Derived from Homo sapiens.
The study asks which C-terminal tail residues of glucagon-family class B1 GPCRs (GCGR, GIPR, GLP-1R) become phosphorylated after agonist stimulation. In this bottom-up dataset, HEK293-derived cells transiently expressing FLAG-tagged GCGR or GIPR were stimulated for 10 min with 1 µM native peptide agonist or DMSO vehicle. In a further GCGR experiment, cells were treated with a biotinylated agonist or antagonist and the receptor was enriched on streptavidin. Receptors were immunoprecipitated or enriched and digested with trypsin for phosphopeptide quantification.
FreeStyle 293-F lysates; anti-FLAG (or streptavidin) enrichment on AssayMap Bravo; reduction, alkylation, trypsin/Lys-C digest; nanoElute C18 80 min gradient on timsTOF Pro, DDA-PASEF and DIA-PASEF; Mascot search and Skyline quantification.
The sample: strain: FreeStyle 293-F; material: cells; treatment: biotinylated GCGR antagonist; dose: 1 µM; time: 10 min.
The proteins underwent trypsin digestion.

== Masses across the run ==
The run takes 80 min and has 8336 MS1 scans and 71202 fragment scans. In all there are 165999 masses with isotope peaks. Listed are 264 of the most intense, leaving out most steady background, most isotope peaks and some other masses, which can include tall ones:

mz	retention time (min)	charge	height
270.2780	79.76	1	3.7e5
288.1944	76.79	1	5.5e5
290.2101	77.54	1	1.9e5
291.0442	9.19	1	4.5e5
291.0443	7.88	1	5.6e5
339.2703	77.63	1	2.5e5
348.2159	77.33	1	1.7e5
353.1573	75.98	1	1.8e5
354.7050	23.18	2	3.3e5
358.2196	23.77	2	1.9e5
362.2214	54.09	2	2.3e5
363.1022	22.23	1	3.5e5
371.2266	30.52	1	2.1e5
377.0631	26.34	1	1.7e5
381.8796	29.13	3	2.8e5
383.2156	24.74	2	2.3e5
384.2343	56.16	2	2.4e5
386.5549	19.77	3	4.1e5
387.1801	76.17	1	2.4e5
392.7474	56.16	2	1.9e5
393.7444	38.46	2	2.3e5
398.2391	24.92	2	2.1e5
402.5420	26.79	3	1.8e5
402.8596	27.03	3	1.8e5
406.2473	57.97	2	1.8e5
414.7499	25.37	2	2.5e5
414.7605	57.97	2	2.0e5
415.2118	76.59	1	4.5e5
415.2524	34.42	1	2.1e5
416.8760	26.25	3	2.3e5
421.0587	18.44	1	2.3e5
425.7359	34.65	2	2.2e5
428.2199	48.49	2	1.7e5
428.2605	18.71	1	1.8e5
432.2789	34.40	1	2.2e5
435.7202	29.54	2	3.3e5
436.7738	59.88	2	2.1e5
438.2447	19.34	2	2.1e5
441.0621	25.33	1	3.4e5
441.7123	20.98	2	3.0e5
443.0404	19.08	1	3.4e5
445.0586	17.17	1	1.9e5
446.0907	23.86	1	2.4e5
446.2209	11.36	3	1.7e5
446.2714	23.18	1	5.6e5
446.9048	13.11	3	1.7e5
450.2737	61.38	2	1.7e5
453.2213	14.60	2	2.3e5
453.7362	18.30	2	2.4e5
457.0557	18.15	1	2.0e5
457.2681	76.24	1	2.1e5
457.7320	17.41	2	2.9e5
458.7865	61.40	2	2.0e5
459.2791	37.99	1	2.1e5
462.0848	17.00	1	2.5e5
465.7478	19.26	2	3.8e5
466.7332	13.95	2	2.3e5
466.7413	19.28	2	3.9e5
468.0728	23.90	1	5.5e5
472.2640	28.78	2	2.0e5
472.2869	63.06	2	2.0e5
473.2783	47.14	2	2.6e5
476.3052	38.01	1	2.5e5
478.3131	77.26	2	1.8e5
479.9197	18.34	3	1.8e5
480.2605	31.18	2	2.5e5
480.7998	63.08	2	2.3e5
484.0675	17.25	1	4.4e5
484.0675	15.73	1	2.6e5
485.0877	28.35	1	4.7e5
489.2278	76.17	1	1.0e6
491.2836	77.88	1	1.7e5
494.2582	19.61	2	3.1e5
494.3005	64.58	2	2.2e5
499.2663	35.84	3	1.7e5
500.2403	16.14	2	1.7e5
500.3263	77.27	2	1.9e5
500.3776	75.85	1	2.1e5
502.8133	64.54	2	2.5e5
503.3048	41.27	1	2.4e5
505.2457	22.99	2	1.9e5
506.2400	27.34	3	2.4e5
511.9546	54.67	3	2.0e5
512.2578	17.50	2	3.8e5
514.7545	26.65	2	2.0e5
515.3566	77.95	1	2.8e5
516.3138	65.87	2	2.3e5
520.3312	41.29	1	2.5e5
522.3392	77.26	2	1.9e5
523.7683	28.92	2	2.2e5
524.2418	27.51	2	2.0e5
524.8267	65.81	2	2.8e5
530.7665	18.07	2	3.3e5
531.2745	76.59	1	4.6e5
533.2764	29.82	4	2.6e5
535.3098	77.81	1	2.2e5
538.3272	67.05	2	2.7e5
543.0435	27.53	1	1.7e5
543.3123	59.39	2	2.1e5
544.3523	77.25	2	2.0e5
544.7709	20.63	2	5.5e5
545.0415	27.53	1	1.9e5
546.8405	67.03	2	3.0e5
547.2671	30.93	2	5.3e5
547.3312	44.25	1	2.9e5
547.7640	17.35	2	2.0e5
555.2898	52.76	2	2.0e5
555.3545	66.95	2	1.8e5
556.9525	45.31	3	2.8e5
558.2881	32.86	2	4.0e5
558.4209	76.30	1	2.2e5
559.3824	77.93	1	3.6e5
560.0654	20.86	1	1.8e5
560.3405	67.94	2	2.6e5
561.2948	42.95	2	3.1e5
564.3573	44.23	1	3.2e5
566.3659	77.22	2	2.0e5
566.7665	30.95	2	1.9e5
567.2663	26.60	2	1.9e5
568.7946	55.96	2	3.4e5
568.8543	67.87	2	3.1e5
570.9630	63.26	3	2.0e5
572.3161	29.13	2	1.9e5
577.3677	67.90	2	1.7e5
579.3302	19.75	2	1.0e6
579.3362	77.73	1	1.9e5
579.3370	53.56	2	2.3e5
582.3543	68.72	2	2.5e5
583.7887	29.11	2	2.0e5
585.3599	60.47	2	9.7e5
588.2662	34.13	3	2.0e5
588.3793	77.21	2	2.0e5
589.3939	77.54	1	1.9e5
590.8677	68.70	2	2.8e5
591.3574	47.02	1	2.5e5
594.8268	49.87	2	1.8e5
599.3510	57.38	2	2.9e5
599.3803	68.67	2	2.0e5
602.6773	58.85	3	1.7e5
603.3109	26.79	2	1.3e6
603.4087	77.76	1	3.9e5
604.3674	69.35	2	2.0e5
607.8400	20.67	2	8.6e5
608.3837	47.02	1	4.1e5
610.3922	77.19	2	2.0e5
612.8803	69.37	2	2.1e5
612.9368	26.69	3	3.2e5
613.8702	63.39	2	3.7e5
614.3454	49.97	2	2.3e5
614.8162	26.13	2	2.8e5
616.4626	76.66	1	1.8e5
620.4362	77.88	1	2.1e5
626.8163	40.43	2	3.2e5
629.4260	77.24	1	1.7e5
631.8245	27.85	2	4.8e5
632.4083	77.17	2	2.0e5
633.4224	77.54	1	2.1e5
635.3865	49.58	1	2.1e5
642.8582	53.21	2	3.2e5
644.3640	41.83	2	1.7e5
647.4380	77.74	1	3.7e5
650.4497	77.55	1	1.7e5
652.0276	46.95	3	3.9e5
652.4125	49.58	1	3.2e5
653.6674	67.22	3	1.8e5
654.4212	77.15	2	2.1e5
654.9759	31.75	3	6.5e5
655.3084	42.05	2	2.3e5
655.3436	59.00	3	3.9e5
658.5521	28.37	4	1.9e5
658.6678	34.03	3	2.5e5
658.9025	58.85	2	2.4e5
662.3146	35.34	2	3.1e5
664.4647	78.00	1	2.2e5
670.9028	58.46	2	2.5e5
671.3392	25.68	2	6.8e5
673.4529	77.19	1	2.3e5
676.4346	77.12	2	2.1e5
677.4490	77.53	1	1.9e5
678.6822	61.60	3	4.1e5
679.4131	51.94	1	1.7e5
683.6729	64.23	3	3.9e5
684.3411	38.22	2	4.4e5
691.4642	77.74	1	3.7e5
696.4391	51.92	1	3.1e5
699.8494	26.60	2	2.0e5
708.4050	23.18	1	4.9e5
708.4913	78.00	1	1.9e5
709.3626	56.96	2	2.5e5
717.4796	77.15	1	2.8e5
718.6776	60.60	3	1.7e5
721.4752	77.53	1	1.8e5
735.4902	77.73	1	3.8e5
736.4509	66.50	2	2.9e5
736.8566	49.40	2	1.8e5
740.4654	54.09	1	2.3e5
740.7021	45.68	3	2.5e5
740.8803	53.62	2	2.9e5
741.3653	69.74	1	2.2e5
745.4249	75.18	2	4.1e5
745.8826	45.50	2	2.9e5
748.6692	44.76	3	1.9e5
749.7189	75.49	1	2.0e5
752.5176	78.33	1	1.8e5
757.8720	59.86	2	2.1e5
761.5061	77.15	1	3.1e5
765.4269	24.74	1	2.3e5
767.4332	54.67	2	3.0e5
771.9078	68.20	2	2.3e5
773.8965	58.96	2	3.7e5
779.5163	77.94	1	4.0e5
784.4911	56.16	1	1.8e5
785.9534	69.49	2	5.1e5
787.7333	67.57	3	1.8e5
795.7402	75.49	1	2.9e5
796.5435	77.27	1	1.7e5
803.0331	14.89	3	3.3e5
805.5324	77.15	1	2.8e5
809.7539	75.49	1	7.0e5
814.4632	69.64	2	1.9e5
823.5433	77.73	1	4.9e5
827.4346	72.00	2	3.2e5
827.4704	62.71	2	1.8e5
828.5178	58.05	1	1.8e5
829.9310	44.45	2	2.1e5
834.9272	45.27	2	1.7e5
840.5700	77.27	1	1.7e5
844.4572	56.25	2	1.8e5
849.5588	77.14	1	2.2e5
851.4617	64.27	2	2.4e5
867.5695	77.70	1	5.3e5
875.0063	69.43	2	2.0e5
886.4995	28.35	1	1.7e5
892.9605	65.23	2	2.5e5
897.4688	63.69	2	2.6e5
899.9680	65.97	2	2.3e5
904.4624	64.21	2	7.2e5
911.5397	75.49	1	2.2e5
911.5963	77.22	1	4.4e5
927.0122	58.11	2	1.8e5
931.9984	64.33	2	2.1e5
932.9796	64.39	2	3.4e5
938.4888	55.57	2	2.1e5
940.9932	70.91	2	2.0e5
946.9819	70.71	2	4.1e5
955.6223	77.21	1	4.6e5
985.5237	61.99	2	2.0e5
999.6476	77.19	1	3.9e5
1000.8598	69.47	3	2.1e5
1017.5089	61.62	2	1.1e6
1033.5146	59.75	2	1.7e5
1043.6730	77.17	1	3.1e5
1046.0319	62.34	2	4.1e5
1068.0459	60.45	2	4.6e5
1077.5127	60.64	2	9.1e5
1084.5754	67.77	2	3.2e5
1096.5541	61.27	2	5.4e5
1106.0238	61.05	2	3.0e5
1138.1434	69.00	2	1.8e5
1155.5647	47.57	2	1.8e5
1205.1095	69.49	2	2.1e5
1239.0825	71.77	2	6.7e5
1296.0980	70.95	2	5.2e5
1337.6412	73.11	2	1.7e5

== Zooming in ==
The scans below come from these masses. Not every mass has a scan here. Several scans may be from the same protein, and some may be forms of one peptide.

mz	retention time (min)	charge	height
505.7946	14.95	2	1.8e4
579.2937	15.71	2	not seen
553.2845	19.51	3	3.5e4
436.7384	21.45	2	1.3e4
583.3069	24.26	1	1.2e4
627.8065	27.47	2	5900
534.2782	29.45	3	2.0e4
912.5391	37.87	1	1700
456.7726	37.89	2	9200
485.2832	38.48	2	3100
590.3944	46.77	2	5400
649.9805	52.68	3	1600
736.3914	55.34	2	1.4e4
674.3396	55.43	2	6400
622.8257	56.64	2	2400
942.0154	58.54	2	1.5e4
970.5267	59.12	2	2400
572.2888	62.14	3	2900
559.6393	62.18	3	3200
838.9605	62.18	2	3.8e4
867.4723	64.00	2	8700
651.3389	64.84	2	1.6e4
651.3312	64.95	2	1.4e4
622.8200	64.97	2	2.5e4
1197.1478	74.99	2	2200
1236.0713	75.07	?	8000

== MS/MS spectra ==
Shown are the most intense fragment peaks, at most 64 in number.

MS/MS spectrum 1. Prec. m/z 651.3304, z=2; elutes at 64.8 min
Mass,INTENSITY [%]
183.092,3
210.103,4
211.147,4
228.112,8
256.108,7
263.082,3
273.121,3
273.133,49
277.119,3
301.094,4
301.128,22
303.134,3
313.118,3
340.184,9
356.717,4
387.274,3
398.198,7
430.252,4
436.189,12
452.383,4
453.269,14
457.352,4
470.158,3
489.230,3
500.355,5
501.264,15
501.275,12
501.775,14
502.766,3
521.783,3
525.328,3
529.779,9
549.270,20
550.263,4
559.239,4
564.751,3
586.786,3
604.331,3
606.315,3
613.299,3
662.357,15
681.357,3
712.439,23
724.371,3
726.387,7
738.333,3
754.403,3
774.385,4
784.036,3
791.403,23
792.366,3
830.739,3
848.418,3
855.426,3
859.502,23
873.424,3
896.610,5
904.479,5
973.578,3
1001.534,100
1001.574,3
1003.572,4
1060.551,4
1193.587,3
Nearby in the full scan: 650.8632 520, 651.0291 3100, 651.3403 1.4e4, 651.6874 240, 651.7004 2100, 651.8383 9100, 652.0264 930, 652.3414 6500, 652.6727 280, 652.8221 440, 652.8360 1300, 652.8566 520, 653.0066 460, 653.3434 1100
Ranking: no confident match

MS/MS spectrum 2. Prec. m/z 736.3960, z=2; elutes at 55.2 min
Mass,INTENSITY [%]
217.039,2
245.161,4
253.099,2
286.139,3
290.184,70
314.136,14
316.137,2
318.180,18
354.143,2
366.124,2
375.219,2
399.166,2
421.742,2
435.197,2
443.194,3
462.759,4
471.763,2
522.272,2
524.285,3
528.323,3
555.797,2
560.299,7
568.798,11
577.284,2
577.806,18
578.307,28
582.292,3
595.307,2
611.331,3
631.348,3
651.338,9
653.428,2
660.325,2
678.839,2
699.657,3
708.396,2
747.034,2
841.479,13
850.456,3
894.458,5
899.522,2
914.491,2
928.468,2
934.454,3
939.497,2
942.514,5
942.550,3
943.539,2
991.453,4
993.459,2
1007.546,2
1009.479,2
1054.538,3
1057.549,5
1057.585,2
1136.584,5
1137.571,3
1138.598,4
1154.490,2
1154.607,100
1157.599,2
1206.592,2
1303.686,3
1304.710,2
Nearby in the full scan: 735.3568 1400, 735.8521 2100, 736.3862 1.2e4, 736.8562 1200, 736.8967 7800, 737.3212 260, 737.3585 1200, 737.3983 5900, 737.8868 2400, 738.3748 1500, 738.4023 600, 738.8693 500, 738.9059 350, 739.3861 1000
Ranking:
* [Carbamidomethyl]-LFPDTPLALDANK [highly likely]
From: Interleukin enhancer-binding factor 3 (ILF3, Q12906)
Assigned peaks: 1154.607: y(11), 290.184: a(2), 318.180: b(2), 577.806: y(11)^2, 314.136: PDT internal, 841.479: y(8), 568.798: y(11)-18^2, 651.338: y(12)^2, 560.299: y(5), 942.514: y(9), 1057.549: y(10), 1136.584: y(11)-18, 894.458: b(8)-18, 462.759: y(9)-18^2, 1137.571: y(11)-17, 631.348: y(6), 1007.546: b(9)-18, 595.307: PDTPLA internal, 471.763: y(9)^2

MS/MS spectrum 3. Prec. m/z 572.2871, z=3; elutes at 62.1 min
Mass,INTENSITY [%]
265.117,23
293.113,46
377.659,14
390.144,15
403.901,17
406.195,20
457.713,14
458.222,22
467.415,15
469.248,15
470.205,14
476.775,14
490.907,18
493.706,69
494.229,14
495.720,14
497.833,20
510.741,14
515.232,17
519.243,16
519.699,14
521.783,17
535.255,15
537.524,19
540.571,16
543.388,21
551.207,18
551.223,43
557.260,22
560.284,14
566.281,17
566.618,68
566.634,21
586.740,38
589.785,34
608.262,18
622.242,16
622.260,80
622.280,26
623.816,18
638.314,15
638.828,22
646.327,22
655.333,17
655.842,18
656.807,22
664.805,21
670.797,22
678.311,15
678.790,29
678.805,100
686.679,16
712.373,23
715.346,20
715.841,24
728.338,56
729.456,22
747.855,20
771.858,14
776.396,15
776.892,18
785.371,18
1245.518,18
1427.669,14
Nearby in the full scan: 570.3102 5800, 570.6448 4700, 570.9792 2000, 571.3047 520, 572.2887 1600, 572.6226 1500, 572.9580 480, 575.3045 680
Ranking:
* YEILQSVDDAAIVIK plus a calcium ion in place of two protons (+37.947 Da), site not determined [less likely]
From: Interleukin enhancer-binding factor 3 (ILF3, Q12906), if the peptide is right
Assigned peaks: 566.618: precursor-17^3, 293.113: b(2), 589.785: y(11)-18^2, 265.117: a(2), 729.456: y(7), 646.327: y(12)-18^2, 543.388: y(5), 406.195: b(3), 776.892: y(14)^2 iso1, 566.281: precursor-18^3, 655.333: y(12)^2, 776.396: y(14)^2

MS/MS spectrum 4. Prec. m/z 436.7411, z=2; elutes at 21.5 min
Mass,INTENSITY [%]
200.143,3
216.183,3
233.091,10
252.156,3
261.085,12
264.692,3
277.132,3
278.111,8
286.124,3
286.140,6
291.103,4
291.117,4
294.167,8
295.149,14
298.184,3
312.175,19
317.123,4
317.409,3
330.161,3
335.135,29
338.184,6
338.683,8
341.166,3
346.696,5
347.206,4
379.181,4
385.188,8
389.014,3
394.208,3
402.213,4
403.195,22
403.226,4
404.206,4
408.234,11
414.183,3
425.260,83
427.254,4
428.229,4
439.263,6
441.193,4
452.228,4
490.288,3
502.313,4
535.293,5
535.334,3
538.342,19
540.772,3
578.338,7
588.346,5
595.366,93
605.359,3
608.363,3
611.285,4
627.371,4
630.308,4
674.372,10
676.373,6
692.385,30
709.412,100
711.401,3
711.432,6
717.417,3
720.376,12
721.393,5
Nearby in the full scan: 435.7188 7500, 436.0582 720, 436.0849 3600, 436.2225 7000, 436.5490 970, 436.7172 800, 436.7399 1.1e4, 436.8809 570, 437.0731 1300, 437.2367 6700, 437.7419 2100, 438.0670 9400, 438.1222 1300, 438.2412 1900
Ranking:
* YNGLIHR [almost certain]
From: Large ribosomal subunit protein eL28 (RPL28, P46779)
Assigned peaks: 709.412: y(6), 595.366: y(5), 425.260: y(3), 692.385: y(6)-17, 335.135: b(3), 312.175: y(2), 538.342: y(4), 295.149: y(2)-17, 261.085: b(2)-17, 408.234: y(3)-17, 278.111: b(2), 294.167: y(2)-18, 578.338: y(5)-17, 346.696: y(6)-17^2, 317.123: b(3)-18, 428.229: precursor-17^2, 341.166: b(6)-17^2, 298.184: y(5)^2

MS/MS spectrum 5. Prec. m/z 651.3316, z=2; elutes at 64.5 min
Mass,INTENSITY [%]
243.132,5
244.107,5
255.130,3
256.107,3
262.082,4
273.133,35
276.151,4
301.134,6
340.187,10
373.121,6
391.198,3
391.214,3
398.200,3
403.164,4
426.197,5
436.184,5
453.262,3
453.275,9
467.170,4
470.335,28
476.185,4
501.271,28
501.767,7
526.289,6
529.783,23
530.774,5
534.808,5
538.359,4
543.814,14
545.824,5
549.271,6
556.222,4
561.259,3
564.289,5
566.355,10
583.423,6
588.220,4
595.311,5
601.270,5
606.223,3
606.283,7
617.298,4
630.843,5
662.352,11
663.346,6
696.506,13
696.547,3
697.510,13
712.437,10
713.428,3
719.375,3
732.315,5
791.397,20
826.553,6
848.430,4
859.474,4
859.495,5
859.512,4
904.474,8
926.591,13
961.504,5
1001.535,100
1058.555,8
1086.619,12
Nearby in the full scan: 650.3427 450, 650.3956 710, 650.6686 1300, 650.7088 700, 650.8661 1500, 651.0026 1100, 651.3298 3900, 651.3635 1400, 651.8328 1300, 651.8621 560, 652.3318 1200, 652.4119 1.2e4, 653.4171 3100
Ranking:
* [Carbamidomethyl]-GWPLELIC[Carbamidomethyl]EK [about even]
From: Interleukin enhancer-binding factor 3 (ILF3, Q12906) (or a close relative), if the peptide is right
Assigned peaks: 1001.535: y(8), 273.133: a(2), 501.271: y(8)^2, 791.397: y(6), 662.352: y(5), 340.187: PLE internal, 566.355: PLELI internal, 904.474: y(7), 549.271: y(4), 301.134: b(2), 436.184: y(3), 403.164: IC[Carbamidomethyl]E internal, 276.151: y(2)

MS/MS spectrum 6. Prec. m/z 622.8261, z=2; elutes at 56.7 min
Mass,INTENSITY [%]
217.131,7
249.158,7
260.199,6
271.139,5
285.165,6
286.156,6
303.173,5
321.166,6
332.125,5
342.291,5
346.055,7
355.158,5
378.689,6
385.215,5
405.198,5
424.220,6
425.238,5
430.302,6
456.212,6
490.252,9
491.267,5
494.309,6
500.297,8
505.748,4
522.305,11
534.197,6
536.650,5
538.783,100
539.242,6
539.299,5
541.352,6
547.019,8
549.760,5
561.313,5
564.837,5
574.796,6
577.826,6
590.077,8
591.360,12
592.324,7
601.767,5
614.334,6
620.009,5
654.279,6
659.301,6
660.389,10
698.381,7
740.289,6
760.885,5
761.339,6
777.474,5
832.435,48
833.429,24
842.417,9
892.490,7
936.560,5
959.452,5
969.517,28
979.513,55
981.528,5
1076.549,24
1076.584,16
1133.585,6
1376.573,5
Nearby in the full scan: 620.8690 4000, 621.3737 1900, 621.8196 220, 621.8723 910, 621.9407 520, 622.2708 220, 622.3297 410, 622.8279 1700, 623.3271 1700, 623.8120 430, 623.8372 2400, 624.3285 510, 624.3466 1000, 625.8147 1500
Ranking:
* PAPFGDVC[Carbamidomethyl]LLR [almost certain]
From: Centrosomal protein of 85 kDa (CEP85, Q6P2H3)
Assigned peaks: 538.783: y(9)^2, 979.513: y(8), 832.435: y(7), 1076.549: y(9), 660.389: y(5), 490.252: y(8)^2, 561.313: y(4)

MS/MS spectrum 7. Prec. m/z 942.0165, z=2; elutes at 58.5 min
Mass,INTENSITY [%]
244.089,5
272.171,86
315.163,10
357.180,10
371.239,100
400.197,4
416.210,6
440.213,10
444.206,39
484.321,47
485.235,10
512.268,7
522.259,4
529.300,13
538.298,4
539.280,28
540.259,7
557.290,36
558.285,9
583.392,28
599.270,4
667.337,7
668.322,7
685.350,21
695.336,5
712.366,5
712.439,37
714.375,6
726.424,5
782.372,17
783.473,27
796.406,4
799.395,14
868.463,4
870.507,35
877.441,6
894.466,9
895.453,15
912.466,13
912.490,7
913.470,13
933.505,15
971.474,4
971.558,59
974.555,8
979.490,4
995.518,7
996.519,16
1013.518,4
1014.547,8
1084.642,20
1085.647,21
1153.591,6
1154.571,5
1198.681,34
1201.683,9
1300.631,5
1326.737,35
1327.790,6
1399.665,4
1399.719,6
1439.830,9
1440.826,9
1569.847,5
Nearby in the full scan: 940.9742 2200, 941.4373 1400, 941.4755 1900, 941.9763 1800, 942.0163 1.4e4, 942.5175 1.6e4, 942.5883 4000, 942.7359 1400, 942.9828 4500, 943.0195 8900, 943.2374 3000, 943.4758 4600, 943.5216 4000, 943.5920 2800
Ranking:
* TVNELQNLTSAEVIVPR [almost certain]
From: Insulin-like growth factor 2 mRNA-binding protein 2 (IGF2BP2, Q9Y6M1)
Assigned peaks: 371.239: y(3), 272.171: y(2), 971.558: y(9), 484.321: y(4), 444.206: b(4), 712.439: y(6), 557.290: b(5), 1326.737: y(12), 870.507: y(8), 1198.681: y(11), 583.392: y(5), 539.280: b(5)-18, 783.473: y(7), 1085.647: y(10) iso1, 685.350: b(6), 1084.642: y(10), 782.372: b(7)-17, 996.519: b(9)-17, 895.453: b(8)-17, 933.505: precursor-17^2, 799.395: b(7), 529.300: a(5), 357.180: NEL internal, 485.235: NELQ internal, 315.163: b(3), 1440.826: y(13) iso1, 894.466: b(8)-18, 1439.830: y(13), 995.518: b(9)-18, 912.490: b(8), 668.322: b(6)-17, 667.337: b(6)-18, 540.259: b(5)-17, 1399.719: b(13), 1153.591: b(11)-18, 1300.631: b(12), 1154.571: b(11)-17, 1013.518: b(9)

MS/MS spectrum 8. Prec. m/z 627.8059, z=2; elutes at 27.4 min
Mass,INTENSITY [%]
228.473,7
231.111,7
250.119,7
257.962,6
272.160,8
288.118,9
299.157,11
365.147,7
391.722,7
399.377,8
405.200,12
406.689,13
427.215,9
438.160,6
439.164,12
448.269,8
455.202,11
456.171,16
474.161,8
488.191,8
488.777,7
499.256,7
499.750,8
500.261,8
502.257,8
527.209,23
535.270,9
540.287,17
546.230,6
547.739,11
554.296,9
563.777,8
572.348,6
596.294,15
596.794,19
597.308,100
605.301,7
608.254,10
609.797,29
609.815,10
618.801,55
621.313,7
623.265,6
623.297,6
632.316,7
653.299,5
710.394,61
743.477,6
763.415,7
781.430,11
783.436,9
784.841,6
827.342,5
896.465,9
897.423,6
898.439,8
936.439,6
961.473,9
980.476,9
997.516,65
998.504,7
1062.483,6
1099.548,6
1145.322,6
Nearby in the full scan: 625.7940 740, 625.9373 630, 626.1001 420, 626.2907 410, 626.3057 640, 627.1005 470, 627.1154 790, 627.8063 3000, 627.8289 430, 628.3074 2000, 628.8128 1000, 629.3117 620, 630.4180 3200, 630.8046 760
Ranking:
* [Carbamidomethyl]-EATDAIGHLDR [about even]
* E[Carbamidomethyl]ATDAIGHLDR [less likely]
From: Interleukin enhancer-binding factor 3 (ILF3, Q12906), if the peptide is right
Assigned peaks for the leading candidate: 597.308: y(5), 997.516: y(9), 710.394: y(6), 618.801: precursor-18^2, 527.209: b(5)-18, 540.287: y(4), 456.171: b(4)-18, 299.157: y(5)^2, 781.430: y(7), 896.465: y(8), 980.476: y(9)-17, 288.118: ATD internal, 499.256: y(9)^2, 763.415: y(7)-18, 1062.483: b(10)-18

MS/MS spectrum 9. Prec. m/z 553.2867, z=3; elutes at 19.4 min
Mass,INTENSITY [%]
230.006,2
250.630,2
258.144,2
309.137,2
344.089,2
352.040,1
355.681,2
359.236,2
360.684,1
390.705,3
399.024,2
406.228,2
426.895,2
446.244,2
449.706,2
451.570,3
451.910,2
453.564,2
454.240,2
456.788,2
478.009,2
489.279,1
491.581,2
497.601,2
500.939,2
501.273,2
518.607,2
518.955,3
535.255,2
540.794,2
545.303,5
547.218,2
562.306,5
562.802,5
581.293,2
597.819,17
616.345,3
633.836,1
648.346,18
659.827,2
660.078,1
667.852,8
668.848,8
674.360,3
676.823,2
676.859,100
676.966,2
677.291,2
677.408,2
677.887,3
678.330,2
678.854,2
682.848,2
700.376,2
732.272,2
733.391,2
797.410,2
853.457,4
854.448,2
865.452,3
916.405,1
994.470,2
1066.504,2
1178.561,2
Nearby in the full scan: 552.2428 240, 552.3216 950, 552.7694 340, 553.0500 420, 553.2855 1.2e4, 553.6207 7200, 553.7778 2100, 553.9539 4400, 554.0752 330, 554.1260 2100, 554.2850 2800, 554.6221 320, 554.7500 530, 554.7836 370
Ranking:
* [Carbamidomethyl]-SIGTANRPMGAGEALR [less likely]
* SIGTANRPM[Carbamidomethyl]GAGEALR [less likely]
From: Interleukin enhancer-binding factor 3 (ILF3, Q12906), if the peptide is right
Assigned peaks for the leading candidate: 545.303: y(5), 616.345: y(6), 258.144: b(2), 676.823: b(14)-18^2, 359.236: y(3), 854.448: b(8)

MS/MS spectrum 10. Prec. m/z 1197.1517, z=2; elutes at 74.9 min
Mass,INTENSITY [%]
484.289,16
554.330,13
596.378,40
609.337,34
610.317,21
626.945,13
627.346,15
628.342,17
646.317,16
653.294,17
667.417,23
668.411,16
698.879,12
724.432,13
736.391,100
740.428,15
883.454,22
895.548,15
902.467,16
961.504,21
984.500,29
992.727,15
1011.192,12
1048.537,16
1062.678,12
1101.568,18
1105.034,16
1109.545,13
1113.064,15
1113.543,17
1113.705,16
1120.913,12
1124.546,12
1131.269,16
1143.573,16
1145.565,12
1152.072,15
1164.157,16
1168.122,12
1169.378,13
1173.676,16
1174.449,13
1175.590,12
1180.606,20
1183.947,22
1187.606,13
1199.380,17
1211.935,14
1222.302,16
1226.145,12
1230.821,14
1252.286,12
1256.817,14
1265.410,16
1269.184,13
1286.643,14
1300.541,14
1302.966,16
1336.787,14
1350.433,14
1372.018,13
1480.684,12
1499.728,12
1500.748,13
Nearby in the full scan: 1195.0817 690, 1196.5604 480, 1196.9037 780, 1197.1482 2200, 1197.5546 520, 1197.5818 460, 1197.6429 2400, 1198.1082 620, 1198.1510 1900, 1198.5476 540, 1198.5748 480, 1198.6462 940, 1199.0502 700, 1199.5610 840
Ranking:
* AILAGGLAGGIEIC[Carbamidomethyl]ITFPTEYVK [highly likely]
From: Tricarboxylate transport protein, mitochondrial (SLC25A1, P53007)
Assigned peaks: 736.391: y(6), 596.378: b(7), 984.500: y(8), 667.417: b(8), 883.454: y(7), 1048.537: y(20)^2, 724.432: b(9), 1499.728: y(12)

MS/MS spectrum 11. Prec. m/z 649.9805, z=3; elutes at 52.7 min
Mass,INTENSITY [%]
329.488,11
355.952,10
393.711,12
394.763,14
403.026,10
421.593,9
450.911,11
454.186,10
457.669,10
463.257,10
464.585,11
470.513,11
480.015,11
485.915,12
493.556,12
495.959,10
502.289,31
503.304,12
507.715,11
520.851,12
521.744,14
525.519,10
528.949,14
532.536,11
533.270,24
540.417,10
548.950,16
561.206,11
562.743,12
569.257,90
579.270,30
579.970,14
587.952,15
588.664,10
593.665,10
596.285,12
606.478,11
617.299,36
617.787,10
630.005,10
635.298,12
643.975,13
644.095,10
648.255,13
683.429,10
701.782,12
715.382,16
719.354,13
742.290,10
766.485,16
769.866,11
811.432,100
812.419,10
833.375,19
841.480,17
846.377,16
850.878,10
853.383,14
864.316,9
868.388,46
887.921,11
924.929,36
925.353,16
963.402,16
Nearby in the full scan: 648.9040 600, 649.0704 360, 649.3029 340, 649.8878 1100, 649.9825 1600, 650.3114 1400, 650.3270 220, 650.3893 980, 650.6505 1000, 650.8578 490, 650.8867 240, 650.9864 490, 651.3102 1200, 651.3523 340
Ranking:
* VLAGETLSVNDPPDVLDR + a calcium ion in place of two protons (+37.947 Da) (site open) [less likely]
From: Interleukin enhancer-binding factor 3 (ILF3, Q12906), if the peptide is right
Assigned peaks: 811.432: y(7), 868.388: y(16)^2, 924.929: y(17)^2, 502.289: y(4), 643.975: precursor-18^3

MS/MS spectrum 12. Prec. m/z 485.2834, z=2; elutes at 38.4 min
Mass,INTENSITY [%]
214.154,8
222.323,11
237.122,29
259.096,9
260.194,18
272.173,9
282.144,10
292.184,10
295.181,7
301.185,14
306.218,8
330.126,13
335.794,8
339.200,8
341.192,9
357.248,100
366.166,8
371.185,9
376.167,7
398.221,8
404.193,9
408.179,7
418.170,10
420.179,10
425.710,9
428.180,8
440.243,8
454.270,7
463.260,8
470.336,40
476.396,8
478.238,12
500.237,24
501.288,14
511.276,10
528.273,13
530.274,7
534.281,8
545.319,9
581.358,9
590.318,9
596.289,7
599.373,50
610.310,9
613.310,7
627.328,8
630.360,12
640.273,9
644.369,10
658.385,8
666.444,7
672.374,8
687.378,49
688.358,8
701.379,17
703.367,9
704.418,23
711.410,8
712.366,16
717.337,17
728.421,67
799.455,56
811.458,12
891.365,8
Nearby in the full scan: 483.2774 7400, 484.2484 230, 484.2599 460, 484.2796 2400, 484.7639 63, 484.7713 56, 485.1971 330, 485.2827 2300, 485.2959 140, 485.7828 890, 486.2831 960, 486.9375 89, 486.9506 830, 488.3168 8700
Ranking:
* [Carbamidomethyl]-LAEEIPLK [highly likely]
From: Insulin-like growth factor 2 mRNA-binding protein 2 (IGF2BP2, Q9Y6M1)
Assigned peaks: 357.248: y(3), 728.421: y(6), 799.455: y(7), 599.373: y(5), 470.336: y(4), 500.237: b(4), 260.194: y(2), 330.126: AEE internal, 581.358: y(5)-18, 214.154: a(2), 613.310: b(5)

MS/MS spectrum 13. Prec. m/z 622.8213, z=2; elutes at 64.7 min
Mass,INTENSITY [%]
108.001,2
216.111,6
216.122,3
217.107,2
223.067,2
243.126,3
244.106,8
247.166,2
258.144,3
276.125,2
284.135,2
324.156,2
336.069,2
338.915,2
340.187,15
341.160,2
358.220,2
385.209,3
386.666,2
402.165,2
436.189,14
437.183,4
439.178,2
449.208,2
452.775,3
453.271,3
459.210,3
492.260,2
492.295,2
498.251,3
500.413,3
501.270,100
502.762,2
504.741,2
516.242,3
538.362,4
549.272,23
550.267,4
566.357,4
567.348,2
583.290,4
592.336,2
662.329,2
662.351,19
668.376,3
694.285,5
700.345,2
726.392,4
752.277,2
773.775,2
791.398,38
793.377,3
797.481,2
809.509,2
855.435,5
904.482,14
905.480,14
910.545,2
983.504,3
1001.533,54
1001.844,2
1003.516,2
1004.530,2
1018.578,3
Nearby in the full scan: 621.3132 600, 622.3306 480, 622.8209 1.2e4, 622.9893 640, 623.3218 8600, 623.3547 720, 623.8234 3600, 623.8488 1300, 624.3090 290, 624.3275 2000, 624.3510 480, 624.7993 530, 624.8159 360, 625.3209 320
Ranking:
* GWPLELIC[Carbamidomethyl]EK [about even]
* GWPLELLC[Carbamidomethyl]EK [about even]
From: Interleukin enhancer-binding factor 3 (ILF3, Q12906) (or a close relative)
Assigned peaks for the leading candidate: 501.270: y(8)^2, 1001.533: y(8), 791.398: y(6), 549.272: y(4), 662.351: y(5), 340.187: PLE internal, 905.480: y(7) iso1, 904.482: y(7), 436.189: y(3), 244.106: b(2), 216.111: a(2), 566.357: PLELI internal, 583.290: b(5), 453.271: PLEL internal, 258.144: y(2)-18, 341.160: b(3), 492.260: y(8)-18^2

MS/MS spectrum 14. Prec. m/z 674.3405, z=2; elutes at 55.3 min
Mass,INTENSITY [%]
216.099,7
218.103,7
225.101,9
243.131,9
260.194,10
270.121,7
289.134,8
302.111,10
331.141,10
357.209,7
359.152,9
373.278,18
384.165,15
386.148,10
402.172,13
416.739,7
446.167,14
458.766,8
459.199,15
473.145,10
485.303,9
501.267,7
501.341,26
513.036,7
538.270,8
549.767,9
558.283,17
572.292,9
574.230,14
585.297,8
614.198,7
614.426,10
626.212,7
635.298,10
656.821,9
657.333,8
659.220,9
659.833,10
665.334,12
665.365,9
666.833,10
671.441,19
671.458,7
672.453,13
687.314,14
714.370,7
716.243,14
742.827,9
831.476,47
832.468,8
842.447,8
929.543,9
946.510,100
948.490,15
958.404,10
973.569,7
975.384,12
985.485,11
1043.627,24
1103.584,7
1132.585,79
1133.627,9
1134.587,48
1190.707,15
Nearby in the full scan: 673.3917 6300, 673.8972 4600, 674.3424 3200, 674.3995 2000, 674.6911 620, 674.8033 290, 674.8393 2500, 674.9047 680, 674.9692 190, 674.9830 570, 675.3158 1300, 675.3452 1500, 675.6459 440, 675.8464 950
Ranking:
* NTWDC[Carbamidomethyl]GLQILK [almost certain]
From: Tricarboxylate transport protein, mitochondrial (SLC25A1, P53007)
Assigned peaks: 946.510: y(8), 1132.585: y(9), 831.476: y(7), 501.341: y(4), 671.441: y(6), 373.278: y(3), 558.283: y(9)-17^2, 459.199: C[Carbamidomethyl]GLQ internal, 384.165: b(3)-18, 446.167: DC[Carbamidomethyl]GL internal, 716.243: b(6)-18, 402.172: b(3), 975.384: b(8), 665.334: precursor-18^2, 614.426: y(5), 331.141: C[Carbamidomethyl]GL internal, 260.194: y(2), 659.220: b(5)-18, 216.099: b(2)

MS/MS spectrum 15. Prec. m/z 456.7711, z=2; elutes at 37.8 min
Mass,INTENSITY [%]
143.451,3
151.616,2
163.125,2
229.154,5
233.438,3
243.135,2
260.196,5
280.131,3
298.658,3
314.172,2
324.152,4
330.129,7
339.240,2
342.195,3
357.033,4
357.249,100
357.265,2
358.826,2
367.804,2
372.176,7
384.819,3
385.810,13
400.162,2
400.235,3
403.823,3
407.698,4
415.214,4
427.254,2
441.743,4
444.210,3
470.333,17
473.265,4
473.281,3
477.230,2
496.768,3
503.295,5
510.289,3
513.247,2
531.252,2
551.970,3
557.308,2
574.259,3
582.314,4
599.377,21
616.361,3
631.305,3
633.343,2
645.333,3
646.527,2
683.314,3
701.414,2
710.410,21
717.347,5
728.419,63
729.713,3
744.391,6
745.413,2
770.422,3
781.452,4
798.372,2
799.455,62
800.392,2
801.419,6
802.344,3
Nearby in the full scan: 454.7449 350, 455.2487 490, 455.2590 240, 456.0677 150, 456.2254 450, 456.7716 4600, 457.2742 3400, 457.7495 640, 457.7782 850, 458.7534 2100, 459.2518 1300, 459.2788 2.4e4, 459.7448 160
Against scan 12, this peptide measures about 57.02 Da lighter. Shared peaks include that scan's y(2), y(3), y(4), y(5), y(6) and y(7).
Ranking:
* LAEEIPLK [almost certain]
From: Insulin-like growth factor 2 mRNA-binding protein 2 (IGF2BP2, Q9Y6M1)
Assigned peaks: 357.249: y(3), 728.419: y(6), 799.455: y(7), 710.410: y(6)-18, 599.377: y(5), 470.333: y(4), 372.176: EEI internal, 330.129: AEE internal, 260.196: y(2), 781.452: y(7)-18, 400.235: y(7)^2, 314.172: b(3), 339.240: y(3)-18, 243.135: EI internal

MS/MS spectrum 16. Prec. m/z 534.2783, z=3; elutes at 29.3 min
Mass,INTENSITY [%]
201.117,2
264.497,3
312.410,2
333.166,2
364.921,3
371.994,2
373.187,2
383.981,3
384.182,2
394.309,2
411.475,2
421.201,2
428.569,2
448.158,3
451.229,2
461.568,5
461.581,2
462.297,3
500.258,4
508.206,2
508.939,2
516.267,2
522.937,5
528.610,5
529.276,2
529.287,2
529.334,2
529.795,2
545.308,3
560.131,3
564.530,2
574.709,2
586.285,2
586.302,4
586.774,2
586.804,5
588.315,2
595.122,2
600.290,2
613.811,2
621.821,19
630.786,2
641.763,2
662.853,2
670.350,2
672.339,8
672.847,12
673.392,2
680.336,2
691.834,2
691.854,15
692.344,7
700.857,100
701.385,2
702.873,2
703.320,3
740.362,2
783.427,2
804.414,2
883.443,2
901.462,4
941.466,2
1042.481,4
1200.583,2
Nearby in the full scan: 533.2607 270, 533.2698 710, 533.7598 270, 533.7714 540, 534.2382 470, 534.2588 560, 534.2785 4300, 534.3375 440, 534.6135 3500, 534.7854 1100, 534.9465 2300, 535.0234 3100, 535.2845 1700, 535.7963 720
Ranking:
* SIGTANRPMGAGEALR [almost certain]
From: Interleukin enhancer-binding factor 3 (ILF3, Q12906)
Assigned peaks: 700.857: y(14)^2, 621.821: y(12)^2, 691.854: y(14)-18^2, 672.847: y(13)^2 iso1, 672.339: y(13)^2, 692.344: y(14)-17^2, 586.804: y(11)^2 iso1, 528.610: precursor-17^3, 586.302: y(11)^2, 901.462: y(9), 545.308: y(5), 529.287: y(10)^2, 883.443: y(9)-18, 451.229: y(9)^2, 804.414: y(8)

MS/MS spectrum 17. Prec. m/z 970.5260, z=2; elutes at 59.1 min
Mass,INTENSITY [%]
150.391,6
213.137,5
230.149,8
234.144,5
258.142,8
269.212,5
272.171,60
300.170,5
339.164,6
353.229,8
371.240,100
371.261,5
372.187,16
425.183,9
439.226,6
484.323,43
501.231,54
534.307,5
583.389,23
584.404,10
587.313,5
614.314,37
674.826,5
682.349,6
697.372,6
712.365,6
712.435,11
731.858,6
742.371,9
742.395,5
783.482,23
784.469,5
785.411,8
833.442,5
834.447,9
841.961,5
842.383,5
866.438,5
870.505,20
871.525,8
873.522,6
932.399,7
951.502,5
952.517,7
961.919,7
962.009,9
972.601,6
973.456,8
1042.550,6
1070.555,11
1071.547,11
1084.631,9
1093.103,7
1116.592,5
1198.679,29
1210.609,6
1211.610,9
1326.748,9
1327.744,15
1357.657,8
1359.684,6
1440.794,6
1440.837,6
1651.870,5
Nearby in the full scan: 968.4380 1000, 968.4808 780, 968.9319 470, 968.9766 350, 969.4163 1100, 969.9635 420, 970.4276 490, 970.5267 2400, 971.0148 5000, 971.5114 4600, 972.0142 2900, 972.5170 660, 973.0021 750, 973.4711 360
Relative to scan 7, this peptide measures about 57.02 Da heavier. Shared peaks include that scan's y(4), y(5), y(6), y(7), y(8), y(10), y(11) and y(12). Shifted by that mass: that scan's b(3) to 372.187, b(4) to 501.231, b(5) to 614.314, b(6) to 742.371, b(9) to 1070.555.
Ranking:
* [Carbamidomethyl]-TVNELQNLTSAEVIVPR [more likely than not]
From: Insulin-like growth factor 2 mRNA-binding protein 2 (IGF2BP2, Q9Y6M1), if the peptide is right
Assigned peaks: 371.240: y(3), 272.171: y(2), 501.231: b(4), 484.323: y(4), 614.314: b(5), 1198.679: y(11), 783.482: y(7), 583.389: y(5), 870.505: y(8), 372.187: b(3), 712.435: y(6), 1070.555: b(9), 742.371: b(6), 1084.631: y(10), 962.009: precursor-17^2, 1211.610: b(11)-17, 1326.748: y(12), 230.149: a(2), 258.142: b(2), 353.229: y(3)-18, 1357.657: b(12), 1210.609: b(11)-18, 1042.550: a(9), 833.442: y(15)-17^2, 841.961: y(15)^2, 951.502: b(8)-18, 534.307: y(10)-17^2, 1651.870: b(15)-17

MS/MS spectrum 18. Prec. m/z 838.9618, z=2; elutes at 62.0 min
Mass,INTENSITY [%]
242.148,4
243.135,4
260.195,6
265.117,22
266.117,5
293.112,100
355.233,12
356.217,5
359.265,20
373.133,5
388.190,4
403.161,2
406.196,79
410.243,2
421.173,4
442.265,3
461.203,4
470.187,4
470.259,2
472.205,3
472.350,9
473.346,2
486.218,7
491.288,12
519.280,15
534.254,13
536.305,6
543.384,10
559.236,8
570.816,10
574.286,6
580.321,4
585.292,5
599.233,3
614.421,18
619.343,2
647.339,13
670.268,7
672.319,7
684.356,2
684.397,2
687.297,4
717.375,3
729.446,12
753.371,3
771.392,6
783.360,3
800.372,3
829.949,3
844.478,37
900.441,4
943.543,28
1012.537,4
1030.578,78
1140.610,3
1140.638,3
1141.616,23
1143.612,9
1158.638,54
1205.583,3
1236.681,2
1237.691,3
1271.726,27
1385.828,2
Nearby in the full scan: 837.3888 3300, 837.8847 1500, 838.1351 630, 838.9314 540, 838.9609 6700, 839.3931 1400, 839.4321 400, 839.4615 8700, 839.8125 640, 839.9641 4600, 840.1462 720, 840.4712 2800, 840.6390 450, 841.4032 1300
Ranking:
* YEILQSVDDAAIVIK [almost certain]
From: Interleukin enhancer-binding factor 3 (ILF3, Q12906)
Assigned peaks: 293.112: b(2), 406.196: b(3), 1030.578: y(10), 1158.638: y(11), 844.478: y(8), 943.543: y(9), 1271.726: y(12), 1141.616: y(11)-17, 265.117: a(2), 359.265: y(3), 614.421: y(6), 519.280: b(4), 647.339: b(5), 729.446: y(7), 491.288: a(4), 355.233: ILQ internal, 570.816: y(11)-18^2, 543.384: y(5), 472.350: y(4), 260.195: y(2), 373.133: DDAA internal, 356.217: y(7)-18^2, 388.190: b(3)-18, 243.135: EI internal, 242.148: LQ internal, 1140.638: y(11)-18, 1205.583: b(11), 829.949: precursor-18^2, 442.265: ILQS internal, 619.343: a(5), 684.397: y(13)-17^2

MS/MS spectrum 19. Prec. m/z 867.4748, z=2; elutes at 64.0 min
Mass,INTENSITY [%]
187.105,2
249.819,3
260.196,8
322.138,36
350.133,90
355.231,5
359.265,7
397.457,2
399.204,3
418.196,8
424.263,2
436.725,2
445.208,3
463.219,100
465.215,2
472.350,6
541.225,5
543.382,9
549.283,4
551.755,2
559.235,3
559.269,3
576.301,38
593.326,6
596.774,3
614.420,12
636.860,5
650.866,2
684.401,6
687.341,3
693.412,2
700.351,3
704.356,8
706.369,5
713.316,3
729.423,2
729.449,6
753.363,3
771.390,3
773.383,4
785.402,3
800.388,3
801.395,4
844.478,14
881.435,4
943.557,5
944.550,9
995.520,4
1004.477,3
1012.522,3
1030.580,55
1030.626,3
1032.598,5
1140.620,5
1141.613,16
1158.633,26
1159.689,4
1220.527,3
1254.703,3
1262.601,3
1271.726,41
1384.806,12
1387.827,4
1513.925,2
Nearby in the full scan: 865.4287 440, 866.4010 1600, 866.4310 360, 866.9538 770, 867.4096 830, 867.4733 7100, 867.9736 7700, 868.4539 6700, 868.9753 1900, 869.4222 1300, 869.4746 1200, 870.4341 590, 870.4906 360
Compared with scan 18, this peptide measures about 57.03 Da heavier. The peaks in common include that scan's y(5), y(6), y(7), y(8), y(9), y(10), y(11) and y(12). Moved by the same mass: scan 18's b(2) to 350.133, b(3) to 463.219, b(4) to 576.301, b(5) to 704.356, b(11) to 1262.601.
Ranking:
* [Carbamidomethyl]-YEILQSVDDAAIVIK [more likely than not]
From: Interleukin enhancer-binding factor 3 (ILF3, Q12906), if the peptide is right
Assigned peaks: 463.219: b(3), 350.133: b(2), 1030.580: y(10), 1271.726: y(12), 576.301: b(4), 322.138: a(2), 1158.633: y(11), 1141.613: y(11)-17, 844.478: y(8), 614.420: y(6), 1384.806: y(13), 543.382: y(5), 260.196: y(2), 704.356: b(5), 359.265: y(3), 684.401: y(13)-17^2, 729.449: y(7), 472.350: y(4), 943.557: y(9), 355.231: ILQ internal, 1140.620: y(11)-18, 773.383: b(6)-18, 1254.703: y(12)-17, 1262.601: b(11), 445.208: b(3)-18, 687.341: b(5)-17

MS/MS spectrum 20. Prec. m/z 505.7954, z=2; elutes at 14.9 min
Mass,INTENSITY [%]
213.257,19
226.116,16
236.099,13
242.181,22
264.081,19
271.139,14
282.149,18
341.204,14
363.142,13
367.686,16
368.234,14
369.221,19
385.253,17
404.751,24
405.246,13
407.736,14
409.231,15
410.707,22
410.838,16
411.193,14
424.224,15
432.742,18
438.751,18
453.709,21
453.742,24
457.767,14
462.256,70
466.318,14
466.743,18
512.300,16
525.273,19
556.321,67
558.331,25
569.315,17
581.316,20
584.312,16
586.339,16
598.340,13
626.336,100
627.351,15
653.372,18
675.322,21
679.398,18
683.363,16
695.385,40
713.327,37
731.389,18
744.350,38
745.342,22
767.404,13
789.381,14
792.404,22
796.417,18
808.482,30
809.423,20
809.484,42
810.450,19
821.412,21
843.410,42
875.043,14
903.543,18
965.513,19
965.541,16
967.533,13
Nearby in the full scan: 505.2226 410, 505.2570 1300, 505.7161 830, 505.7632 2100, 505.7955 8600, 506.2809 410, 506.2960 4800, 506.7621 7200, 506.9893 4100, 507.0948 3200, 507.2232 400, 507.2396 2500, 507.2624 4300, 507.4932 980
Ranking: no reliable match

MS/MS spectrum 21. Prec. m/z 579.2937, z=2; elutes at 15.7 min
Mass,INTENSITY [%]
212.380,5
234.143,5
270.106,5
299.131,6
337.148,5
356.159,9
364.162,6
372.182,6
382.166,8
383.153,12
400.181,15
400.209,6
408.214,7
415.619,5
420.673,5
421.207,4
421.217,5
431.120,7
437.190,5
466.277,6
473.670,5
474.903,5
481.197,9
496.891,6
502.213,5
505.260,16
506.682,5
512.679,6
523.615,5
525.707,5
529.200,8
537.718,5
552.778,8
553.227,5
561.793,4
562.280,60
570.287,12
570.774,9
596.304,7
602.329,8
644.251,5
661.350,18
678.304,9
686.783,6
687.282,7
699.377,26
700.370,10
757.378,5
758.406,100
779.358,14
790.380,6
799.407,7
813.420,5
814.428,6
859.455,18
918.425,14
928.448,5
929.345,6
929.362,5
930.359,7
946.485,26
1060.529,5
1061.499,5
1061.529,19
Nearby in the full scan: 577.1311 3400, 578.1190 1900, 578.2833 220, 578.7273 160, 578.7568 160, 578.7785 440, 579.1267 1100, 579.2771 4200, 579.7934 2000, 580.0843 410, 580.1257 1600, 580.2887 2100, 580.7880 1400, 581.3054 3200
Ranking:
* PNSTPVGPSSSK [almost certain]
From: Centrosomal protein of 85 kDa (CEP85, Q6P2H3)
Assigned peaks: 758.406: y(8), 562.280: y(6), 946.485: y(10), 859.455: y(9), 661.350: y(7), 505.260: y(5), 400.181: b(4), 570.287: precursor-18^2, 383.153: b(4)-17, 570.774: precursor-17^2, 382.166: b(4)-18, 408.214: y(4), 596.304: b(6), 299.131: b(3), 1060.529: y(11), 234.143: y(2), 421.217: y(9)-18^2

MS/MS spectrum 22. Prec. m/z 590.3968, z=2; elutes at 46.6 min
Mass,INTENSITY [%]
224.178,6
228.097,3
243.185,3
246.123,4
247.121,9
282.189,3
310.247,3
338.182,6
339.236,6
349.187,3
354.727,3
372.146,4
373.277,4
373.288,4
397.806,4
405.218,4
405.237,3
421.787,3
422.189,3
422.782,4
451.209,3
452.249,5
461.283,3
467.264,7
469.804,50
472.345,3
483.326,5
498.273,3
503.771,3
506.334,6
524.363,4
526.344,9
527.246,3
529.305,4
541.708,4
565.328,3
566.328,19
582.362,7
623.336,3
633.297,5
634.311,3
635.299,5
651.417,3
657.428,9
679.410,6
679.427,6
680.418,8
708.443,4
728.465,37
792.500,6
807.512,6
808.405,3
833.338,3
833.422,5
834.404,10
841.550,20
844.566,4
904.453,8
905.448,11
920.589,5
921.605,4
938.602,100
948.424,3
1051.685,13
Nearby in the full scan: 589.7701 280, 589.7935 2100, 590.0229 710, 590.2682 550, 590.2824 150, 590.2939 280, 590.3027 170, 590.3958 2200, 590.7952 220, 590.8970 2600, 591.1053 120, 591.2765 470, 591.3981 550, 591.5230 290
Ranking:
* KLPLAGQVLLK [almost certain]
From: Insulin-like growth factor 2 mRNA-binding protein 2 (IGF2BP2, Q9Y6M1)
Assigned peaks: 938.602: y(9), 469.804: y(9)^2, 728.465: y(7), 841.550: y(8), 566.328: PLAGQV internal, 1051.685: y(10), 657.428: y(6), 526.344: y(10)^2, 807.512: b(8), 339.236: b(3), 506.334: b(5)-17, 224.178: b(2)-18, 920.589: b(9), 708.443: b(7), 373.277: y(3), 472.345: y(4), 354.727: b(7)^2, 461.283: y(9)-17^2

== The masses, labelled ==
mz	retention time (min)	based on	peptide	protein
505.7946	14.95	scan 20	unknown	-
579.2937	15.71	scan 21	PNSTPVGPSSSK	CEP85
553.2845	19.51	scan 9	[Carbamidomethyl]-SIGTANRPMGAGEALR (only a guess)	ILF3, if the peptide is right
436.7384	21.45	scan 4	YNGLIHR	RPL28
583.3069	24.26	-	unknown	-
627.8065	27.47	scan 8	[Carbamidomethyl]-EATDAIGHLDR (uncertain)	ILF3, if the peptide is right
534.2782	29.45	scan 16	SIGTANRPMGAGEALR	ILF3
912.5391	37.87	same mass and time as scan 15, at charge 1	LAEEIPLK	IGF2BP2
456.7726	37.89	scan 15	LAEEIPLK	IGF2BP2
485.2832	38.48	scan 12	[Carbamidomethyl]-LAEEIPLK	IGF2BP2
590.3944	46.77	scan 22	KLPLAGQVLLK	IGF2BP2
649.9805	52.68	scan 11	VLAGETLSVNDPPDVLDR, carrying a calcium ion in place of two protons (+37.947 Da) at an undetermined site (only a guess)	ILF3, if the peptide is right
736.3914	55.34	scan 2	[Carbamidomethyl]-LFPDTPLALDANK	ILF3
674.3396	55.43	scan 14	NTWDC[Carbamidomethyl]GLQILK	SLC25A1
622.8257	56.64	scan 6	PAPFGDVC[Carbamidomethyl]LLR	CEP85
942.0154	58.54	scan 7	TVNELQNLTSAEVIVPR	IGF2BP2
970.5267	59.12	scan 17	[Carbamidomethyl]-TVNELQNLTSAEVIVPR (uncertain)	IGF2BP2, if the peptide is right
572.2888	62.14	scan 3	YEILQSVDDAAIVIK + a calcium ion in place of two protons (+37.947 Da) (site open) (only a guess)	ILF3, if the peptide is right
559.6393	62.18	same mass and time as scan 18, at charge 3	YEILQSVDDAAIVIK	ILF3
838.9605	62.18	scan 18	YEILQSVDDAAIVIK	ILF3
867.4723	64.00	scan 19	[Carbamidomethyl]-YEILQSVDDAAIVIK (uncertain)	ILF3, if the peptide is right
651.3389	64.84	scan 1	unknown	-
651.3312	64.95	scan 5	[Carbamidomethyl]-GWPLELIC[Carbamidomethyl]EK (only a guess)	ILF3 (or a close relative), if the peptide is right
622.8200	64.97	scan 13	GWPLELIC[Carbamidomethyl]EK (I or L uncertain)	ILF3 (or a close relative)
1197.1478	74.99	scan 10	AILAGGLAGGIEIC[Carbamidomethyl]ITFPTEYVK	SLC25A1
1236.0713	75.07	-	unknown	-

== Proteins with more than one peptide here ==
- Scans 2, 13, 16 and 18: 4 peptides of Interleukin enhancer-binding factor 3 (ILF3, Q12906). These scans cover residues 144-158, 248-273 and 588-600 of its 894 residues. 1 of the peptides could also come from a close relative. Scans 3, 5, 8, 9, 11 and 19 may belong here too.
- Scans 6 and 21: 2 peptides of Centrosomal protein of 85 kDa (CEP85, Q6P2H3). These scans cover residues 106-117 and 373-383 of its 762 residues.
- Scans 7, 12, 15 and 22: 3 peptides of Insulin-like growth factor 2 mRNA-binding protein 2 (IGF2BP2, Q9Y6M1). These scans cover residues 27-37, 271-278 and 531-547 of its 599 residues. Scan 17 may belong here too.
- Scans 10 and 14: 2 peptides of Tricarboxylate transport protein, mitochondrial (SLC25A1, P53007). These scans cover residues 28-50 and 258-268 of its 311 residues.